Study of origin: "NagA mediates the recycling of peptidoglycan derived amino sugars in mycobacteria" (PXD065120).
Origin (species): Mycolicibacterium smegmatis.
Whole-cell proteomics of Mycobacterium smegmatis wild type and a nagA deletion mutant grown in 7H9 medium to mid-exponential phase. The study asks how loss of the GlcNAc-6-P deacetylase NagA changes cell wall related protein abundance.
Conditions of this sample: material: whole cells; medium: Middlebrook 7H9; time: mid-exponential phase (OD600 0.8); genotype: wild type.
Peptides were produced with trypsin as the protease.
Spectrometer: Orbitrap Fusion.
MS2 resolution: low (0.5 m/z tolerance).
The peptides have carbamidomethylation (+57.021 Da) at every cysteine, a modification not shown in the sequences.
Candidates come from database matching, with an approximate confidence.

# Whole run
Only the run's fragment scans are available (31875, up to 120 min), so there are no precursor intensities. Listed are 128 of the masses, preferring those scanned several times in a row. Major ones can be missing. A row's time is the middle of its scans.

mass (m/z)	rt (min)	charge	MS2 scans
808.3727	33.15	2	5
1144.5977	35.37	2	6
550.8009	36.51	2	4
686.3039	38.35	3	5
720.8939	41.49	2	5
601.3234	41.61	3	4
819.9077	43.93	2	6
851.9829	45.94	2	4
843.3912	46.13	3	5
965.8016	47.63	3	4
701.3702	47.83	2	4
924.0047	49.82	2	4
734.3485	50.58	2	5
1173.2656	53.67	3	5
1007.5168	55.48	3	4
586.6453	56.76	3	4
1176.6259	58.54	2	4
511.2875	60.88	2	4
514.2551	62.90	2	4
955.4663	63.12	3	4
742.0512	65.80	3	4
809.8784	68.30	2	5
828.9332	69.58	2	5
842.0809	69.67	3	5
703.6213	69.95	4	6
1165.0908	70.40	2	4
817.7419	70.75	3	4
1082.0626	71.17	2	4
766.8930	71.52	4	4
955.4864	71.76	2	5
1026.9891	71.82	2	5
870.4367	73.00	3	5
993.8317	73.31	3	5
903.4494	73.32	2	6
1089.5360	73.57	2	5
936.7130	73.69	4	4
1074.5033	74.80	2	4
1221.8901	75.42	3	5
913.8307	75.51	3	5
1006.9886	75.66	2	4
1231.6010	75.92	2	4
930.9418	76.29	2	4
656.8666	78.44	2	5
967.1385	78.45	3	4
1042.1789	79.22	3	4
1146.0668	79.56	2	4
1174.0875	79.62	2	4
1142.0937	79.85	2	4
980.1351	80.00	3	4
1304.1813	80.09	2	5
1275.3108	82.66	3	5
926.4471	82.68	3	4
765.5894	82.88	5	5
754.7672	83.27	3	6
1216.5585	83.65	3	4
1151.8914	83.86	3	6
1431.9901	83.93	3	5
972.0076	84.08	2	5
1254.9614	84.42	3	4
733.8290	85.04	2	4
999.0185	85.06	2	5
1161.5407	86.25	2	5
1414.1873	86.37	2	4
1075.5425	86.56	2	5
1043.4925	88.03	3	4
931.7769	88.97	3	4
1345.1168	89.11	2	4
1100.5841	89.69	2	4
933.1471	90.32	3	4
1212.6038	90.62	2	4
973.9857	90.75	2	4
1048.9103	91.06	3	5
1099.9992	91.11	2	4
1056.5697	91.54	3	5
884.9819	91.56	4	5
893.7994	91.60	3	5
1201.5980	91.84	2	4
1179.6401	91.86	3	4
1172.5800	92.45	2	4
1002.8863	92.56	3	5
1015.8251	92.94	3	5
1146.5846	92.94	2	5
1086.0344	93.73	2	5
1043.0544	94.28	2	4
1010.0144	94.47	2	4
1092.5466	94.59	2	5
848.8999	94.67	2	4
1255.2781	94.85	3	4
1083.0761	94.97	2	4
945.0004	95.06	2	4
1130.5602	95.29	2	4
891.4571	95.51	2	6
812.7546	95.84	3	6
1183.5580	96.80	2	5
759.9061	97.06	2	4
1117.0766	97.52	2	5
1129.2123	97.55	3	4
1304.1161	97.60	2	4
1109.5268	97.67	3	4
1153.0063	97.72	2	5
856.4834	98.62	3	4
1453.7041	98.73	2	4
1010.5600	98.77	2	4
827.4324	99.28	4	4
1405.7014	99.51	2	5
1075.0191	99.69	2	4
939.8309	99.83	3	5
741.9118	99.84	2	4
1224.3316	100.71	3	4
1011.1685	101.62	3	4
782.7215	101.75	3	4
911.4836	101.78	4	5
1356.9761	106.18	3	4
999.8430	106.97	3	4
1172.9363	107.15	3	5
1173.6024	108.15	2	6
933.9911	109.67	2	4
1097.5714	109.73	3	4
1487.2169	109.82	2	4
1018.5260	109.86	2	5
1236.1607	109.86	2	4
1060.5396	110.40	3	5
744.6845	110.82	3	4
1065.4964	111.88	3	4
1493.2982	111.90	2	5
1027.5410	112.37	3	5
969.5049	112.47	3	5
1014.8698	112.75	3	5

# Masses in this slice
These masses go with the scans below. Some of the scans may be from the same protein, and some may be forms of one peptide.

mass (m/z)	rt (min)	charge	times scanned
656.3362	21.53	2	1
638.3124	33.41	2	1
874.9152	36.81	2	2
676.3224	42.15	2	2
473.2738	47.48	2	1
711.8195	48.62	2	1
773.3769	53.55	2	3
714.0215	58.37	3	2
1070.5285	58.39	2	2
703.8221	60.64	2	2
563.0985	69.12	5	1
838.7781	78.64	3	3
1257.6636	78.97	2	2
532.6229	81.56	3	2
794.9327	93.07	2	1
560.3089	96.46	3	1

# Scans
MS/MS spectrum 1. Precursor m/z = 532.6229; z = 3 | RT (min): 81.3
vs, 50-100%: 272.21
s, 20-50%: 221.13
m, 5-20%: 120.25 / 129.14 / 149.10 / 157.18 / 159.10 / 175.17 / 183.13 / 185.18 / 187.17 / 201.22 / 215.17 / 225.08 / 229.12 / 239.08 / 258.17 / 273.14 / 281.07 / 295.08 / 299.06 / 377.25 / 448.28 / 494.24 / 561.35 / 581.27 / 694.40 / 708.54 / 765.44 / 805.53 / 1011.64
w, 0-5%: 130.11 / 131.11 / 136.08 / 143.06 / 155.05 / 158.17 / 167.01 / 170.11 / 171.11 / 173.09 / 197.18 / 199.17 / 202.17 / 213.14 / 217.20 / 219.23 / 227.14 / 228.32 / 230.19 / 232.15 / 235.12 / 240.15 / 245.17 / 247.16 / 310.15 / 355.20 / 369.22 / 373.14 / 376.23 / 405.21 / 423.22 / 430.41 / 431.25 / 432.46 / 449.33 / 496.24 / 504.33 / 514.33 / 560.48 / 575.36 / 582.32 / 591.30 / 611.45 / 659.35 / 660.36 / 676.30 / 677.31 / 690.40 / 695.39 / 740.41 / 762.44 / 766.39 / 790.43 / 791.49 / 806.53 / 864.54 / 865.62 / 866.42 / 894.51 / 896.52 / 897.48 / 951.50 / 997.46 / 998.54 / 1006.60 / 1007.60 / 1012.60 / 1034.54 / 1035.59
Rank 1: LDVTGVFVAIGHDPR
Confidence: 0.99
Protein: Thioredoxin reductase (trxB, I7FW12)
Peak annotations:
* 272.21 = y2
* 175.17 = y1
* 229.12 = b2
* 201.22 = a2
* 765.44 = y7
* 1011.64 = y9
* 581.27 = y5
* 157.18 = y1-H2O
* 694.40 = y6
* 864.54 = y8
* 369.22 = y3-H2O
* 766.39 = y7 isotope
* 1012.60 = y9 isotope
* 582.32 = y5 isotope
* 695.39 = y6 isotope
* 865.62 = y8 isotope

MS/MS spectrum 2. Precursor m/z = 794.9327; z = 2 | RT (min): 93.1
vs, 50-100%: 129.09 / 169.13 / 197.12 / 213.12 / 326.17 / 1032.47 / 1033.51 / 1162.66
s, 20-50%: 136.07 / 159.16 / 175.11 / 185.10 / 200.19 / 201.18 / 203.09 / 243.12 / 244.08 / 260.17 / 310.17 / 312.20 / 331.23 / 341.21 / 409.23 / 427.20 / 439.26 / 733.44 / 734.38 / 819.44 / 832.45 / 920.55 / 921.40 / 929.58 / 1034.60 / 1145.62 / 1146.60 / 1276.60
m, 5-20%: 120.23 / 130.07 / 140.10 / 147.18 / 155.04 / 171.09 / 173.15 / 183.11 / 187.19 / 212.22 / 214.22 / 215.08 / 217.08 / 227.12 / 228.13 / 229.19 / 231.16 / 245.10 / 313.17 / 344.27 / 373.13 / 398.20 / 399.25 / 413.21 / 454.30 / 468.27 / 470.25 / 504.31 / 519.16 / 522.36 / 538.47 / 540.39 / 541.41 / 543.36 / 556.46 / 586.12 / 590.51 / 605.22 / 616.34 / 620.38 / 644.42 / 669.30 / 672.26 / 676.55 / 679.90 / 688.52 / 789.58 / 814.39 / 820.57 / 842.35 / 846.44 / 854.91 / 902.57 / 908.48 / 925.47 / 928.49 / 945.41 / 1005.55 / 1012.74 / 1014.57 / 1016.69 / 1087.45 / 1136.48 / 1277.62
Rank 1: ETPVELTFNQVAKI
Confidence: 0.99
Protein: Transcription termination/antitermination protein NusG (nusG, A0QS44)
Peak annotations:
* 1033.51 = y9
* 213.12 = b2-H2O
* 1162.66 = y10
* 819.44 = y7
* 1145.62 = y10-NH3
* 260.17 = y2
* 920.55 = y8
* 203.09 = a2
* 331.23 = y3
* 1146.60 = y10-NH3 isotope
* 427.20 = b4
* 409.23 = b4-H2O
* 1034.60 = y9 isotope
* 310.17 = b3-H2O
* 243.12 = y2-NH3
* 921.40 = y8 isotope
* 231.16 = b2
* 399.25 = a4
* 820.57 = y7 isotope
* 672.26 = y6
* 669.30 = b6
* 679.90 = y12(2+)

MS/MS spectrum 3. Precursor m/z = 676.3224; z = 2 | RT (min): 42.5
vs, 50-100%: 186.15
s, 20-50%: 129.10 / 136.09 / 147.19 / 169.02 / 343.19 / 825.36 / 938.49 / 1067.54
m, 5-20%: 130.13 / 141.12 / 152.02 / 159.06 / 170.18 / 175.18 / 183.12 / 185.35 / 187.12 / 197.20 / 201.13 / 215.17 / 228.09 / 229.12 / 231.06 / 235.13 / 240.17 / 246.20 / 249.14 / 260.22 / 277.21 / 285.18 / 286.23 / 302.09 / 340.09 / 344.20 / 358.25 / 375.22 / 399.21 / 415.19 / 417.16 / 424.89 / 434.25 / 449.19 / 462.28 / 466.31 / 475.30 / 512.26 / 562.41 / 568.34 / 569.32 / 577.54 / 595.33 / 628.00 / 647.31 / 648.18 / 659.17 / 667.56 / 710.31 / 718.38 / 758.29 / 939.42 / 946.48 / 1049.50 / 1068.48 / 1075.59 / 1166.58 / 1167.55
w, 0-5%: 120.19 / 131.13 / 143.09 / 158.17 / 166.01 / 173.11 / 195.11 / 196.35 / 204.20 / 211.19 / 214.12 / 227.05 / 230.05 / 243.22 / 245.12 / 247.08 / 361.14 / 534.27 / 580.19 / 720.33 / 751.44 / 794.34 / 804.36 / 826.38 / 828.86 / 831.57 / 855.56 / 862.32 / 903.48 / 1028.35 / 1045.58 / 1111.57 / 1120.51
Rank 1: GQVELDDEGYVK
Confidence: 0.99
Protein: Thioredoxin reductase (trxB, I7FW12)
Peak annotations:
* 186.15 = b2
* 169.02 = b2-NH3
* 1067.54 = y9
* 938.49 = y8
* 129.10 = y1-H2O
* 825.36 = y7
* 147.19 = y1
* 136.09 = imm Y
* 1166.58 = y10
* 466.31 = y4
* 229.12 = y2-NH3
* 595.33 = y5
* 285.18 = b3
* 710.31 = y6
* 1049.50 = y9-H2O
* 246.20 = y2
* 1068.48 = y9 isotope
* 1167.55 = y10 isotope
* 939.42 = y8 isotope
* 826.38 = y7 isotope
* 158.17 = a2

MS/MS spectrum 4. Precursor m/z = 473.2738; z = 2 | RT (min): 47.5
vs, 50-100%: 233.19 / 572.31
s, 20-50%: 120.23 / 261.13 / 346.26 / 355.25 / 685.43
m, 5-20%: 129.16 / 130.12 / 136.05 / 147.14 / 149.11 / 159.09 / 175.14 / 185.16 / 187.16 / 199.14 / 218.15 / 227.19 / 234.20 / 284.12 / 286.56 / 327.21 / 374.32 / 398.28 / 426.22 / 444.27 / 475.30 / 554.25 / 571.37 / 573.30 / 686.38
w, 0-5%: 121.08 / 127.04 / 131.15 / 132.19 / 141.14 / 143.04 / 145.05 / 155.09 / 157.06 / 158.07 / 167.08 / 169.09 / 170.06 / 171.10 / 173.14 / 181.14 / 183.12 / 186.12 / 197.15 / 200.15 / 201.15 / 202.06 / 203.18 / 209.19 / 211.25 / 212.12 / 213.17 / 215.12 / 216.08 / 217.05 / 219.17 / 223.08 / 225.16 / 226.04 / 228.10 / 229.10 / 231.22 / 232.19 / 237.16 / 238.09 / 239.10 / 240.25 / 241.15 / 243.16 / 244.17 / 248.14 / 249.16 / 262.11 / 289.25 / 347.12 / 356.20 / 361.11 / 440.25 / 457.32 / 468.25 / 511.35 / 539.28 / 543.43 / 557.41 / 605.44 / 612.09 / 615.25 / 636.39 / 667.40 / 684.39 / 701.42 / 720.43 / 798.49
Rank 1: FLLPQ[Deamidated]GAAK
Confidence: 0.98
Protein: Transcription termination/antitermination protein NusG (nusG, A0QS44)
Peak annotations:
* 233.19 = a2
* 572.31 = y6
* 261.13 = b2
* 685.43 = y7
* 346.26 = y4 or a3
* 286.56 = y6(2+)
* 129.16 = y1-H2O
* 573.30 = y6 isotope
* 147.14 = y1
* 475.30 = y5
* 218.15 = y2
* 374.32 = b3
* 686.38 = y7 isotope
* 289.25 = y3
* 798.49 = y8
* 243.16 = b2-H2O

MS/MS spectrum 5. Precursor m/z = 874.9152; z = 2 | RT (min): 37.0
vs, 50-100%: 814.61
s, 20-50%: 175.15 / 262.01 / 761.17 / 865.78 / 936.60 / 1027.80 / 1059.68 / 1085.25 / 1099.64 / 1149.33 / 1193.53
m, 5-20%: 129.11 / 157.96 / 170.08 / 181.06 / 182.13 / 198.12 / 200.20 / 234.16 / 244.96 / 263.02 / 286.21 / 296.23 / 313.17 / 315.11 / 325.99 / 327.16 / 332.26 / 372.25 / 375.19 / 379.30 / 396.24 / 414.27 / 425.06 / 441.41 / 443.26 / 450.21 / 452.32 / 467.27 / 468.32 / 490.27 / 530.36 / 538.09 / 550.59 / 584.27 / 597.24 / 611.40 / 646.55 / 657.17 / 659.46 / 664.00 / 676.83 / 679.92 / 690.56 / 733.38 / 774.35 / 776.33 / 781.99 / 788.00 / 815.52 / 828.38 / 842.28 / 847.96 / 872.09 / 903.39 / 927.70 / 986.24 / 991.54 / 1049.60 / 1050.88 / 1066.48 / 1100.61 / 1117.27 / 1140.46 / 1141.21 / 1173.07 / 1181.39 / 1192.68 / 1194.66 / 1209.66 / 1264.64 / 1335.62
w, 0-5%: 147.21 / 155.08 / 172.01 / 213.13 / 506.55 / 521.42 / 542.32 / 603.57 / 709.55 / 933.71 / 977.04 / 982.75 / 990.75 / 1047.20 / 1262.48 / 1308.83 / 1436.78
Rank 1: QAITAAGSGCAASIDAER
Confidence: 0.99
Protein: Thioredoxin reductase (trxB, I7FW12)
Peak annotations:
* 175.15 = y1
* 865.78 = precursor-H2O(2+)
* 1193.53 = y12
* 1264.64 = y13
* 200.20 = b2
* 375.19 = y3
* 1335.62 = y14
* 313.17 = b3
* 659.46 = y14-H2O(2+)
* 1049.60 = y10
* 286.21 = y2-H2O
* 414.27 = b4
* 468.32 = b5-NH3
* 296.23 = b3-NH3
* 1194.66 = y12 isotope
* 396.24 = b4-H2O
* 467.27 = b5-H2O
* 490.27 = y4
* 1436.78 = y15

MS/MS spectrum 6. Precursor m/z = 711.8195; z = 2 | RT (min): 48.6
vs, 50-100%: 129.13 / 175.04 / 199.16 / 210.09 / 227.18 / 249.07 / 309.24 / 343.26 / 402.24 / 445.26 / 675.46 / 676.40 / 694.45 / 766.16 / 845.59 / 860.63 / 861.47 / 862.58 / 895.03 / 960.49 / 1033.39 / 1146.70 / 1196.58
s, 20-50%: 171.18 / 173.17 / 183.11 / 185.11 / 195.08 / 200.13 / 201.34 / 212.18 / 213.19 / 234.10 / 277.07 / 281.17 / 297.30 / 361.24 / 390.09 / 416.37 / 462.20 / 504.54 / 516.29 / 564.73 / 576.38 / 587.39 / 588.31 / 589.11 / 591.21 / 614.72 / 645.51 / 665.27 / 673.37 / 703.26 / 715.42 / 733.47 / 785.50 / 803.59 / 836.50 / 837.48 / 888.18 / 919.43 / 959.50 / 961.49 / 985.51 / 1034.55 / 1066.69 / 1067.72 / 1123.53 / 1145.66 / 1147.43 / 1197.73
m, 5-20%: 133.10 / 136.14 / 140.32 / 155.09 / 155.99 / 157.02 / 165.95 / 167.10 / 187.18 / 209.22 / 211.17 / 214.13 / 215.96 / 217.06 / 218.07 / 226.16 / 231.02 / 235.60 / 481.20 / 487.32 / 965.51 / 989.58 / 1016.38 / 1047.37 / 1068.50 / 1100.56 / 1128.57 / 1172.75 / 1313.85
Rank 1: M[Oxidation]ELNDESWGAVR
Confidence: 0.90
Protein: Transcription termination/antitermination protein NusG (nusG, A0QS44)
Peak annotations:
* 1033.39 = y9
* 175.04 = y1
* 675.46 = y6
* 249.07 = a2
* 402.24 = y4
* 1146.70 = y10
* 390.09 = b3
* 277.07 = b2
* 919.43 = y8
* 1034.55 = y9 isotope
* 588.31 = y5
* 591.21 = a5
* 157.02 = y1-H2O
* 1016.38 = y9-NH3

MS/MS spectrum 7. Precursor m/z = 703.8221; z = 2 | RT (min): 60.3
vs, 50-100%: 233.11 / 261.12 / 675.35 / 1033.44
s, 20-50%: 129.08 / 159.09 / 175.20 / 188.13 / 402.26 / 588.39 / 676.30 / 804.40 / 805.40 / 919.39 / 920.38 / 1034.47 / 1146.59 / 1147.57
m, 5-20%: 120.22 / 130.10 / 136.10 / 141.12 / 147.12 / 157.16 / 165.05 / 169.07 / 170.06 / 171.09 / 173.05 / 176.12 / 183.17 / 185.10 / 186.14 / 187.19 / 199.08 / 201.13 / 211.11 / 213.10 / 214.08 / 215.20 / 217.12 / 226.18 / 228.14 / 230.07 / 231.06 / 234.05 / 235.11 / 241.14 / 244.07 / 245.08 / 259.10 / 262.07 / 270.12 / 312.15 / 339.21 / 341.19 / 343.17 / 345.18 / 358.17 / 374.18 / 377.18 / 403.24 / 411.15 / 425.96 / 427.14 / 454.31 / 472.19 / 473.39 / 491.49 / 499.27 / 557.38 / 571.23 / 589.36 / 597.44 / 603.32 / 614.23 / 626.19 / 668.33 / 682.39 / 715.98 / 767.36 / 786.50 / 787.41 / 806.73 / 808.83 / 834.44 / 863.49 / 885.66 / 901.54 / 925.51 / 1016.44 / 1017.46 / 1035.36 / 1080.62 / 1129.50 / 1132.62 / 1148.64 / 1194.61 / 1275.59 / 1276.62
Compared with scan 6, the neutral mass is about 15.99 Da lighter. The peaks in common include scan 6's y1, y4, y5, y6, y8, y9 and y10. Shifted by that mass: scan 6's b2 to 261.12, b3 to 374.18.
Rank 1: MELNDESWGAVR
Confidence: 0.99
Protein: Transcription termination/antitermination protein NusG (nusG, A0QS44)
Peak annotations:
* 261.12 = b2
* 233.11 = a2
* 1033.44 = y9
* 675.35 = y6
* 1146.59 = y10
* 1034.47 = y9 isotope
* 804.40 = y7
* 919.39 = y8
* 1147.57 = y10 isotope
* 402.26 = y4
* 175.20 = y1
* 920.38 = y8 isotope
* 588.39 = y5
* 805.40 = y7 isotope
* 676.30 = y6 isotope
* 159.09 = imm W
* 374.18 = b3
* 1016.44 = y9-NH3
* 345.18 = y3
* 589.36 = y5 isotope
* 1129.50 = y10-NH3
* 1275.59 = y11
* 1017.46 = y9-NH3 isotope
* 1276.62 = y11 isotope
* 157.16 = y1-H2O
* 603.32 = b5
* 403.24 = y4 isotope
* 901.54 = y8-H2O
* 244.07 = b2-NH3
* 571.23 = y5-NH3

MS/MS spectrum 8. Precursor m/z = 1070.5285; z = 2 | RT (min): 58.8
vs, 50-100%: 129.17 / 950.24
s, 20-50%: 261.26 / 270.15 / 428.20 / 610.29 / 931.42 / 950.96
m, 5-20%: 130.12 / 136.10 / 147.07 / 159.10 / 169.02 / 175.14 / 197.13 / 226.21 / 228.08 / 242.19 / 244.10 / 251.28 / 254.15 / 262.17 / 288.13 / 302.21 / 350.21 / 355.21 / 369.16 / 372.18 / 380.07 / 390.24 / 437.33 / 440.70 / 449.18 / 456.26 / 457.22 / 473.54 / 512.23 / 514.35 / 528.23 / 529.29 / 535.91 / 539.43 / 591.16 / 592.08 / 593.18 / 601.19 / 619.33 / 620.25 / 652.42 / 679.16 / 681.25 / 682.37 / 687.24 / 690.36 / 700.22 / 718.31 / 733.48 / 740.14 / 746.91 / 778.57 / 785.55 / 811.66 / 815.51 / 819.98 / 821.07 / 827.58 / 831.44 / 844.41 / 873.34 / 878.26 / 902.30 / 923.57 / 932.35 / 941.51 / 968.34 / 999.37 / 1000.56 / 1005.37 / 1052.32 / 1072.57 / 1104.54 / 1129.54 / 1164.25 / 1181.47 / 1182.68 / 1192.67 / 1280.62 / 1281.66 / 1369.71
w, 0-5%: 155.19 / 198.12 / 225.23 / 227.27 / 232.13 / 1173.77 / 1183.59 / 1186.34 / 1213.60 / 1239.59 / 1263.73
Rank 1: LKPGDWYVIHSYAGYENK
Confidence: 0.99
Protein: Transcription termination/antitermination protein NusG (nusG, A0QS44)
Peak annotations:
* 129.17 = y1-H2O
* 950.24 = y16(2+)
* 261.26 = y2
* 931.42 = y8
* 610.29 = y5
* 941.51 = b8-H2O
* 681.25 = y6
* 1280.62 = y11
* 147.07 = y1
* 844.41 = y7
* 390.24 = y3
* 932.35 = y8 isotope
* 244.10 = y2-NH3
* 1281.66 = y11 isotope
* 815.51 = y13(2+)
* 242.19 = b2
* 136.10 = imm Y
* 1181.47 = y10
* 682.37 = y6 isotope
* 159.10 = imm W
* 1072.57 = b9
* 372.18 = y3-H2O
* 1192.67 = b10-NH3
* 225.23 = b2-NH3

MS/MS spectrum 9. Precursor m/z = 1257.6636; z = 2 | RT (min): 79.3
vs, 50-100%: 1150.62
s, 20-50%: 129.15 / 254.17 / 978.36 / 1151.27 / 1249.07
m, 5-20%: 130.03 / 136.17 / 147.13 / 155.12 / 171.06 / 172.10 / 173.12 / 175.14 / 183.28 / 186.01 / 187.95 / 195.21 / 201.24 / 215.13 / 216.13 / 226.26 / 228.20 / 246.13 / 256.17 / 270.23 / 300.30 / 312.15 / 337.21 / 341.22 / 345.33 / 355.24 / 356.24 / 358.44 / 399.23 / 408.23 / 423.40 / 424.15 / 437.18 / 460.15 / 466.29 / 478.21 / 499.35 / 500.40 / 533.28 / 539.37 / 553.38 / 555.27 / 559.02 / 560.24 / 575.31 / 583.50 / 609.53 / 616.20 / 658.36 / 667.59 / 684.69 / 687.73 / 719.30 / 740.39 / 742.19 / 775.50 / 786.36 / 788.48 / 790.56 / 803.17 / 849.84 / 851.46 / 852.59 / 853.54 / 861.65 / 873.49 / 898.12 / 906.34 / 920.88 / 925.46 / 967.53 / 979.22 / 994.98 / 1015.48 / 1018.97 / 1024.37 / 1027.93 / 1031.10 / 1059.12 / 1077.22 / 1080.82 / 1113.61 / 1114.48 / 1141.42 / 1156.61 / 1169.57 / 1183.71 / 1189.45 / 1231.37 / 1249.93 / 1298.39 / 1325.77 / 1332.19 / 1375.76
Rank 1: NTPGVTGFVGATSRPSPLSLDDVVK
Confidence: 0.90
Protein: Transcription termination/antitermination protein NusG (nusG, A0QS44)
Peak annotations:
* 129.15 = y1-H2O
* 246.13 = y2
* 460.15 = y4
* 216.13 = b2
* 147.13 = y1
* 345.33 = y3
* 1169.57 = y11
* 967.53 = y9-H2O
* 873.49 = b9
* 575.31 = y5
* 228.20 = y2-H2O
* 1325.77 = y12
* 1189.45 = b13
* 775.50 = y7

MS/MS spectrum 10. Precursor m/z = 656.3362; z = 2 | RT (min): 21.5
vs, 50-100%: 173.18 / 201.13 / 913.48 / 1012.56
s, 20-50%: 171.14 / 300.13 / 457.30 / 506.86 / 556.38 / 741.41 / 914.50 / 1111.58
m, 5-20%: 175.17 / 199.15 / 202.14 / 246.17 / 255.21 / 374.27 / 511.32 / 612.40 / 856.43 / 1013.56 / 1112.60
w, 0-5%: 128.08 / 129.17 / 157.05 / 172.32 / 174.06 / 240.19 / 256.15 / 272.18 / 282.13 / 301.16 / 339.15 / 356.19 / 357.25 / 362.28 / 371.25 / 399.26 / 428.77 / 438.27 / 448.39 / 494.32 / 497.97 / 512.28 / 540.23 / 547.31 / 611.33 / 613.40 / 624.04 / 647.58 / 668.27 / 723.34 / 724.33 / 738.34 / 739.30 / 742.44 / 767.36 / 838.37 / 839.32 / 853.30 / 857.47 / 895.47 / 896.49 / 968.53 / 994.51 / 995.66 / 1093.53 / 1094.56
Rank 1: TVVVGDETHQAR
Confidence: 0.99
Protein: Thioredoxin reductase (trxB, I7FW12)
Peak annotations:
* 201.13 = b2
* 913.48 = y8
* 173.18 = a2
* 1012.56 = y9
* 1111.58 = y10
* 300.13 = b3
* 506.86 = y9(2+)
* 914.50 = y8 isotope
* 741.41 = y6
* 457.30 = y8(2+)
* 556.38 = y10(2+)
* 612.40 = y5
* 1013.56 = y9 isotope
* 1112.60 = y10 isotope
* 856.43 = y7
* 511.32 = y4
* 374.27 = y3
* 175.17 = y1
* 246.17 = y2
* 896.49 = y8-NH3
* 742.44 = y6 isotope
* 428.77 = y7(2+)
* 857.47 = y7 isotope
* 895.47 = y8-H2O
* 512.28 = y4 isotope
* 399.26 = b4
* 1094.56 = y10-NH3
* 723.34 = y6-H2O
* 838.37 = y7-H2O
* 357.25 = y3-NH3
* 282.13 = b3-H2O
* 272.18 = a3
* 362.28 = y6-H2O(2+)
* 613.40 = y5 isotope

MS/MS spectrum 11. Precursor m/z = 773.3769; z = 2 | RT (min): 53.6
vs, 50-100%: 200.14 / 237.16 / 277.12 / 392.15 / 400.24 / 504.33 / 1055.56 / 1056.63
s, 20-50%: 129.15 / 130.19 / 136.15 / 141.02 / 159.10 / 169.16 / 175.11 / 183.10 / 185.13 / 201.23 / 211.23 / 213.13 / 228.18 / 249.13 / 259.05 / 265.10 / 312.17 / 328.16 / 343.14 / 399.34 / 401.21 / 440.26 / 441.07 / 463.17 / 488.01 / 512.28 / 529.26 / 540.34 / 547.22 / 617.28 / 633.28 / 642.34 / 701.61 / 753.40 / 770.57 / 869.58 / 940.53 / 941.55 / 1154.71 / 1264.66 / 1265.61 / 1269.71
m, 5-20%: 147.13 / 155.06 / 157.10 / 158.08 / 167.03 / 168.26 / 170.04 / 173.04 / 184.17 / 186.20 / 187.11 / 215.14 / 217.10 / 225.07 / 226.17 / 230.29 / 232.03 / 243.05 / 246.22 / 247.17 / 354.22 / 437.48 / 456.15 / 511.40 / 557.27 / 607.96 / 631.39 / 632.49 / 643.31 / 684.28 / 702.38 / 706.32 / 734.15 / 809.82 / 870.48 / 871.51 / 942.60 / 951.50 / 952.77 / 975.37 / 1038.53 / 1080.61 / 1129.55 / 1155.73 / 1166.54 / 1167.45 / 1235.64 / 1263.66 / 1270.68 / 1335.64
Rank 1: M[Oxidation]EDVDAVQLEGPVK
Confidence: 0.99
Protein: Thioredoxin reductase (trxB, I7FW12)
Peak annotations:
* 400.24 = y4
* 392.15 = b3
* 277.12 = b2
* 1055.56 = y10
* 249.13 = a2
* 259.05 = b2-H2O
* 770.57 = y7
* 529.26 = y5
* 343.14 = y3
* 401.21 = y4 isotope
* 129.15 = y1-H2O
* 1154.71 = y11
* 940.53 = y9
* 228.18 = y2-H2O
* 642.34 = y6
* 753.40 = y7-NH3
* 1269.71 = y12
* 512.28 = y5-NH3
* 869.58 = y8
* 463.17 = a4
* 1270.68 = y12 isotope
* 147.13 = y1
* 1155.73 = y11 isotope
* 1038.53 = y10-NH3
* 246.22 = y2

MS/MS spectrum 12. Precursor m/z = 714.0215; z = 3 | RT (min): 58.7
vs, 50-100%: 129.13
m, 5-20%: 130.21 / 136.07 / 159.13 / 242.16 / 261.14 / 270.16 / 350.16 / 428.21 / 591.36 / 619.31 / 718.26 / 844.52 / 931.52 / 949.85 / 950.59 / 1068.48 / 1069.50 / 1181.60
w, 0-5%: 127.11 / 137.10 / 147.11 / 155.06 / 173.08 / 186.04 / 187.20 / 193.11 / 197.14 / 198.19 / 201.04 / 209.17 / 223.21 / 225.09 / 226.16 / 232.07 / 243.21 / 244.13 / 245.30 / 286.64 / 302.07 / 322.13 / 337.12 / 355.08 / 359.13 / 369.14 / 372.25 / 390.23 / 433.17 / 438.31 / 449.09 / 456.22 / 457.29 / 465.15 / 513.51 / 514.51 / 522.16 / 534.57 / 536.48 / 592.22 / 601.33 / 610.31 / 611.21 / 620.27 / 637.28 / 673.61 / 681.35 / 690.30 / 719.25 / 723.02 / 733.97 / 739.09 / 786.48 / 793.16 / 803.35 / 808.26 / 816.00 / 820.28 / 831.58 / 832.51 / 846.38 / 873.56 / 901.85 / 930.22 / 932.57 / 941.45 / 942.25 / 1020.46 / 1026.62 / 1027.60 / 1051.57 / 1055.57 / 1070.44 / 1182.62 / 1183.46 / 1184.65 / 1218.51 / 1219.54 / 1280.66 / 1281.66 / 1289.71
Same neutral mass as scan 8, at another charge and at about the same time. Shared peaks include scan 8's y1, y2, y3, y5, y6, y7, y10 and y11.
Rank 1: LKPGDWYVIHSYAGYENK
Confidence: 0.99
Protein: Transcription termination/antitermination protein NusG (nusG, A0QS44)
Peak annotations:
* 129.13 = y1-H2O
* 261.14 = y2
* 1068.48 = y9
* 136.07 = imm Y
* 242.16 = b2
* 591.36 = y10(2+)
* 1181.60 = y10
* 844.52 = y7
* 1069.50 = y9 isotope
* 159.13 = imm W
* 681.35 = y6
* 244.13 = y2-NH3
* 610.31 = y5
* 832.51 = a7
* 147.11 = y1
* 1182.62 = y10 isotope
* 1280.66 = y11
* 390.23 = y3
* 1281.66 = y11 isotope

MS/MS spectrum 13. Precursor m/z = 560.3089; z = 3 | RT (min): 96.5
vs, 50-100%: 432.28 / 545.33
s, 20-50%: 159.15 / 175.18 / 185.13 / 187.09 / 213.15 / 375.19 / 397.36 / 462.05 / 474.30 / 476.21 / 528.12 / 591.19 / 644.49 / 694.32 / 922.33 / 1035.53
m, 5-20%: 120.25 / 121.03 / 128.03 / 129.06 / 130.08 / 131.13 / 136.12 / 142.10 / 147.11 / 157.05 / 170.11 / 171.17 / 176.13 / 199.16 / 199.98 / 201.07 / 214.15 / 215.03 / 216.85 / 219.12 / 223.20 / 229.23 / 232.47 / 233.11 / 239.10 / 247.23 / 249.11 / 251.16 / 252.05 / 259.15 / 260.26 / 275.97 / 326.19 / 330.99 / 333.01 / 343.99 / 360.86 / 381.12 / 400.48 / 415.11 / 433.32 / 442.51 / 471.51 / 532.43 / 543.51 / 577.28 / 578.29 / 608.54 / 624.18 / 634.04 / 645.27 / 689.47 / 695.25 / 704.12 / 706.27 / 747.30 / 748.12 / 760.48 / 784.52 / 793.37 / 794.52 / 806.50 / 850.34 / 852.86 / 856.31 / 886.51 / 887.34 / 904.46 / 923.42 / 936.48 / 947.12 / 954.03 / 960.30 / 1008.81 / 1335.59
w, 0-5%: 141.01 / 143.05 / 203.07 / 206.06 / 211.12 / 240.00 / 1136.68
Rank 1: EHNVDVVELVLGVTR
Confidence: 0.99
Protein: Short chain oxidoreductase (MSMEG_2895, A0QWC7)
Peak annotations:
* 432.28 = y4
* 545.33 = y5
* 694.32 = b6
* 922.33 = b8
* 175.18 = y1
* 397.36 = b7(2+)
* 375.19 = y3
* 1035.53 = b9
* 644.49 = y6
* 259.15 = y2-NH3
* 904.46 = b8-H2O
* 433.32 = y4 isotope
* 793.37 = b7
* 577.28 = b5-H2O
* 923.42 = b8 isotope
* 886.51 = y8
* 695.25 = b6 isotope
* 239.10 = a2
* 216.85 = y4(2+)
* 381.12 = b3
* 887.34 = y8 isotope
* 157.05 = y1-H2O
* 249.11 = b2-H2O

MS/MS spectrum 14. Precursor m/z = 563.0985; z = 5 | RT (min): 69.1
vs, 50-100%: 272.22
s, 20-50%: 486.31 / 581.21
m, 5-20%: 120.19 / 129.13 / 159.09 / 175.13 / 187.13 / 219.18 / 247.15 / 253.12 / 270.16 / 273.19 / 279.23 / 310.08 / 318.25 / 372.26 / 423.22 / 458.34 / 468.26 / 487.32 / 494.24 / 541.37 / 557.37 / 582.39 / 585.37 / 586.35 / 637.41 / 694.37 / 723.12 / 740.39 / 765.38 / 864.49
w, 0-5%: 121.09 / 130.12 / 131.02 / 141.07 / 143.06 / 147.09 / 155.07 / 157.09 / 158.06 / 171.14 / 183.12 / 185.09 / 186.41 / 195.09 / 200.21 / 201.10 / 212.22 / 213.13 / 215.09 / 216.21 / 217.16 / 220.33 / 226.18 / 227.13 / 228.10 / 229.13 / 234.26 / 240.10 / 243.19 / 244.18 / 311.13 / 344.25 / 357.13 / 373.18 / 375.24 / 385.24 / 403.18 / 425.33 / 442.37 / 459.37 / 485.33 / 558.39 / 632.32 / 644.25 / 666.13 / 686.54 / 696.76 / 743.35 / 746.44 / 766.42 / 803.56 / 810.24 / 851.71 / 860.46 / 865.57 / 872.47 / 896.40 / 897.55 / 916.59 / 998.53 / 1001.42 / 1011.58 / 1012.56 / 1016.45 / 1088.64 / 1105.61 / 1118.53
Relative to scan 1, this peptide measures about 1215.61 Da heavier. Shared peaks include that scan's y1, y2, y5, y6, y7, y8 and y9.
Rank 1: LRDTVTGEESKLDVTGVFVAIGHDPR
Confidence: 0.99
Protein: Thioredoxin reductase (trxB, I7FW12)
Peak annotations:
* 272.22 = y2
* 581.21 = y5
* 486.31 = b4
* 585.37 = b5
* 372.26 = b7(2+)
* 175.13 = y1
* 765.38 = y7
* 557.37 = a5
* 120.19 = imm F
* 694.37 = y6
* 723.12 = b13(2+)
* 586.35 = b5 isotope
* 270.16 = b2
* 487.32 = b4 isotope
* 582.39 = y5 isotope
* 468.26 = b4-H2O
* 864.49 = y8
* 686.54 = b6
* 385.24 = b3
* 1088.64 = b10
* 766.42 = y7 isotope
* 157.09 = y1-H2O
* 1011.58 = y9
* 1001.42 = b9
* 1012.56 = y9 isotope
* 872.47 = b8
* 865.57 = y8 isotope

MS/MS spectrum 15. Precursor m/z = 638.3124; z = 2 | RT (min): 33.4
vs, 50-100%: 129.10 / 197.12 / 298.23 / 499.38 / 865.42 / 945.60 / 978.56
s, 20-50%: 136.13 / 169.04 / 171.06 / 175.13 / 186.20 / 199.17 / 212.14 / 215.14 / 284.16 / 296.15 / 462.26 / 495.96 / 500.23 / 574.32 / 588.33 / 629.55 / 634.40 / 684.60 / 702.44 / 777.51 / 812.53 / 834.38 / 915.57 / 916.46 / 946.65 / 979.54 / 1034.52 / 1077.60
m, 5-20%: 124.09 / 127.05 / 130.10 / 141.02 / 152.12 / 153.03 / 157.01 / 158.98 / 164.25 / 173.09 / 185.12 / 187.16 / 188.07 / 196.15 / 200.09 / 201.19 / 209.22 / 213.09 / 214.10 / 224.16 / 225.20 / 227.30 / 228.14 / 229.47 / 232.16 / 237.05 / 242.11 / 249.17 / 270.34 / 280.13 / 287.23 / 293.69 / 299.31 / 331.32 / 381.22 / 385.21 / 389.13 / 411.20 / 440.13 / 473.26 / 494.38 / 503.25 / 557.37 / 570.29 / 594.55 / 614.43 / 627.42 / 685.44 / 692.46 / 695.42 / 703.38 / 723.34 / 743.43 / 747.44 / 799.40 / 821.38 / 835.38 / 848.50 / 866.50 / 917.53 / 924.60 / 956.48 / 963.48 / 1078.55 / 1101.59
Rank 1: QLAESLGDEASR
Confidence: 0.99
Protein: Uncharacterized protein (MSMEI_5451, I7GEI7)
Peak annotations:
* 629.55 = precursor-H2O(2+)
* 834.38 = y8
* 634.40 = y6
* 1034.52 = y10
* 175.13 = y1
* 462.26 = y4
* 574.32 = y11(2+)
* 296.15 = b3-NH3
* 214.10 = a2
* 747.44 = y7
* 224.16 = b2-H2O
* 835.38 = y8 isotope
* 963.48 = y9
* 242.11 = b2
* 1101.59 = b11

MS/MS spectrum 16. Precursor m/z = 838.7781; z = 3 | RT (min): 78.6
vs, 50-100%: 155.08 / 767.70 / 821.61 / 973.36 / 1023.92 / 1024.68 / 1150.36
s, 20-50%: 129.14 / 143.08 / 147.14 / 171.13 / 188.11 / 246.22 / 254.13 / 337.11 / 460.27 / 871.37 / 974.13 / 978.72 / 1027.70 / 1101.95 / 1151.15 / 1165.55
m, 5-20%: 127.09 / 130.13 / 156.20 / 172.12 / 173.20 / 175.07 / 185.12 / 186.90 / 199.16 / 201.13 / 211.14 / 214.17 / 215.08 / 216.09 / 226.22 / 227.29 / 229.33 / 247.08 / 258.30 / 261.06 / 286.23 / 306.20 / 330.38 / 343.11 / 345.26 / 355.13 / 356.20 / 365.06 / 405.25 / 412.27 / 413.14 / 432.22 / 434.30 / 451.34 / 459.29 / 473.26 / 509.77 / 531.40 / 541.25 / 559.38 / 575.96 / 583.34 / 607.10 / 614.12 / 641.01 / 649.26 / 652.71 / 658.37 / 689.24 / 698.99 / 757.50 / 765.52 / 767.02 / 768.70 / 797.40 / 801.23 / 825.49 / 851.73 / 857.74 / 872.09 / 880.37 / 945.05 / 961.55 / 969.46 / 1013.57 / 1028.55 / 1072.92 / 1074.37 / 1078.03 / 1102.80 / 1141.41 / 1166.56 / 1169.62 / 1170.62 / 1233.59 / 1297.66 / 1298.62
Same neutral mass as scan 9, in a different charge state. Recurring here: scan 9's b2, y1, y2, y3, y4 and y11.
Rank 1: NTPGVTGFVGATSRPSPLSLDDVVK
Confidence: 0.99
Protein: Transcription termination/antitermination protein NusG (nusG, A0QS44)
Peak annotations:
* 1023.92 = y20(2+)
* 973.36 = y19(2+)
* 1150.36 = y23(2+)
* 821.61 = y16(2+)
* 1101.95 = y22(2+)
* 188.11 = a2
* 871.37 = y17(2+)
* 246.22 = y2
* 147.14 = y1
* 460.27 = y4
* 129.14 = y1-H2O
* 216.09 = b2
* 765.52 = b16(2+)
* 345.26 = y3
* 649.26 = y19(3+)
* 451.34 = b5-H2O
* 1169.62 = y11
* 1170.62 = y11 isotope
* 199.16 = b2-NH3

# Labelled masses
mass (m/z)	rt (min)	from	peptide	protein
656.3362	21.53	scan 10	TVVVGDETHQAR	trxB
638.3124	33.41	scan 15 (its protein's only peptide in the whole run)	QLAESLGDEASR	Uncharacterized protein (I7GEI7) (rests on one peptide)
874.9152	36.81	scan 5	QAITAAGSGCAASIDAER	trxB
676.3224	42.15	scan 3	GQVELDDEGYVK	trxB
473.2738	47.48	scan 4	FLLPQ[Deamidated]GAAK	nusG
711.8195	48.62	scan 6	M[Oxidation]ELNDESWGAVR	nusG
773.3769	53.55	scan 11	M[Oxidation]EDVDAVQLEGPVK	trxB
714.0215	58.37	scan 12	LKPGDWYVIHSYAGYENK	nusG
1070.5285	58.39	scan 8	LKPGDWYVIHSYAGYENK	nusG
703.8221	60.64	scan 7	MELNDESWGAVR	nusG
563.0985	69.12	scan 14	LRDTVTGEESKLDVTGVFVAIGHDPR	trxB
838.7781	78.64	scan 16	NTPGVTGFVGATSRPSPLSLDDVVK	nusG
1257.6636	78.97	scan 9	NTPGVTGFVGATSRPSPLSLDDVVK	nusG
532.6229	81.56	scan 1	LDVTGVFVAIGHDPR	trxB
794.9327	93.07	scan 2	ETPVELTFNQVAKI	nusG
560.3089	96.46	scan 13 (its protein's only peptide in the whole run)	EHNVDVVELVLGVTR	Short chain oxidoreductase (A0QWC7) (rests on one peptide)

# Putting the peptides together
- Scans 1, 3, 5, 10, 11 and 14: 6 peptides of Thioredoxin reductase (trxB, I7FW12). These scans cover residues 83-108, 220-245, 251-262 and 288-305 of its 311 residues.
- Scans 2, 4, 6, 7, 8, 9, 12 and 16: 5 peptides of Transcription termination/antitermination protein NusG (nusG, A0QS44). These scans cover residues 85-102, 154-199 and 267-280 of its 280 residues.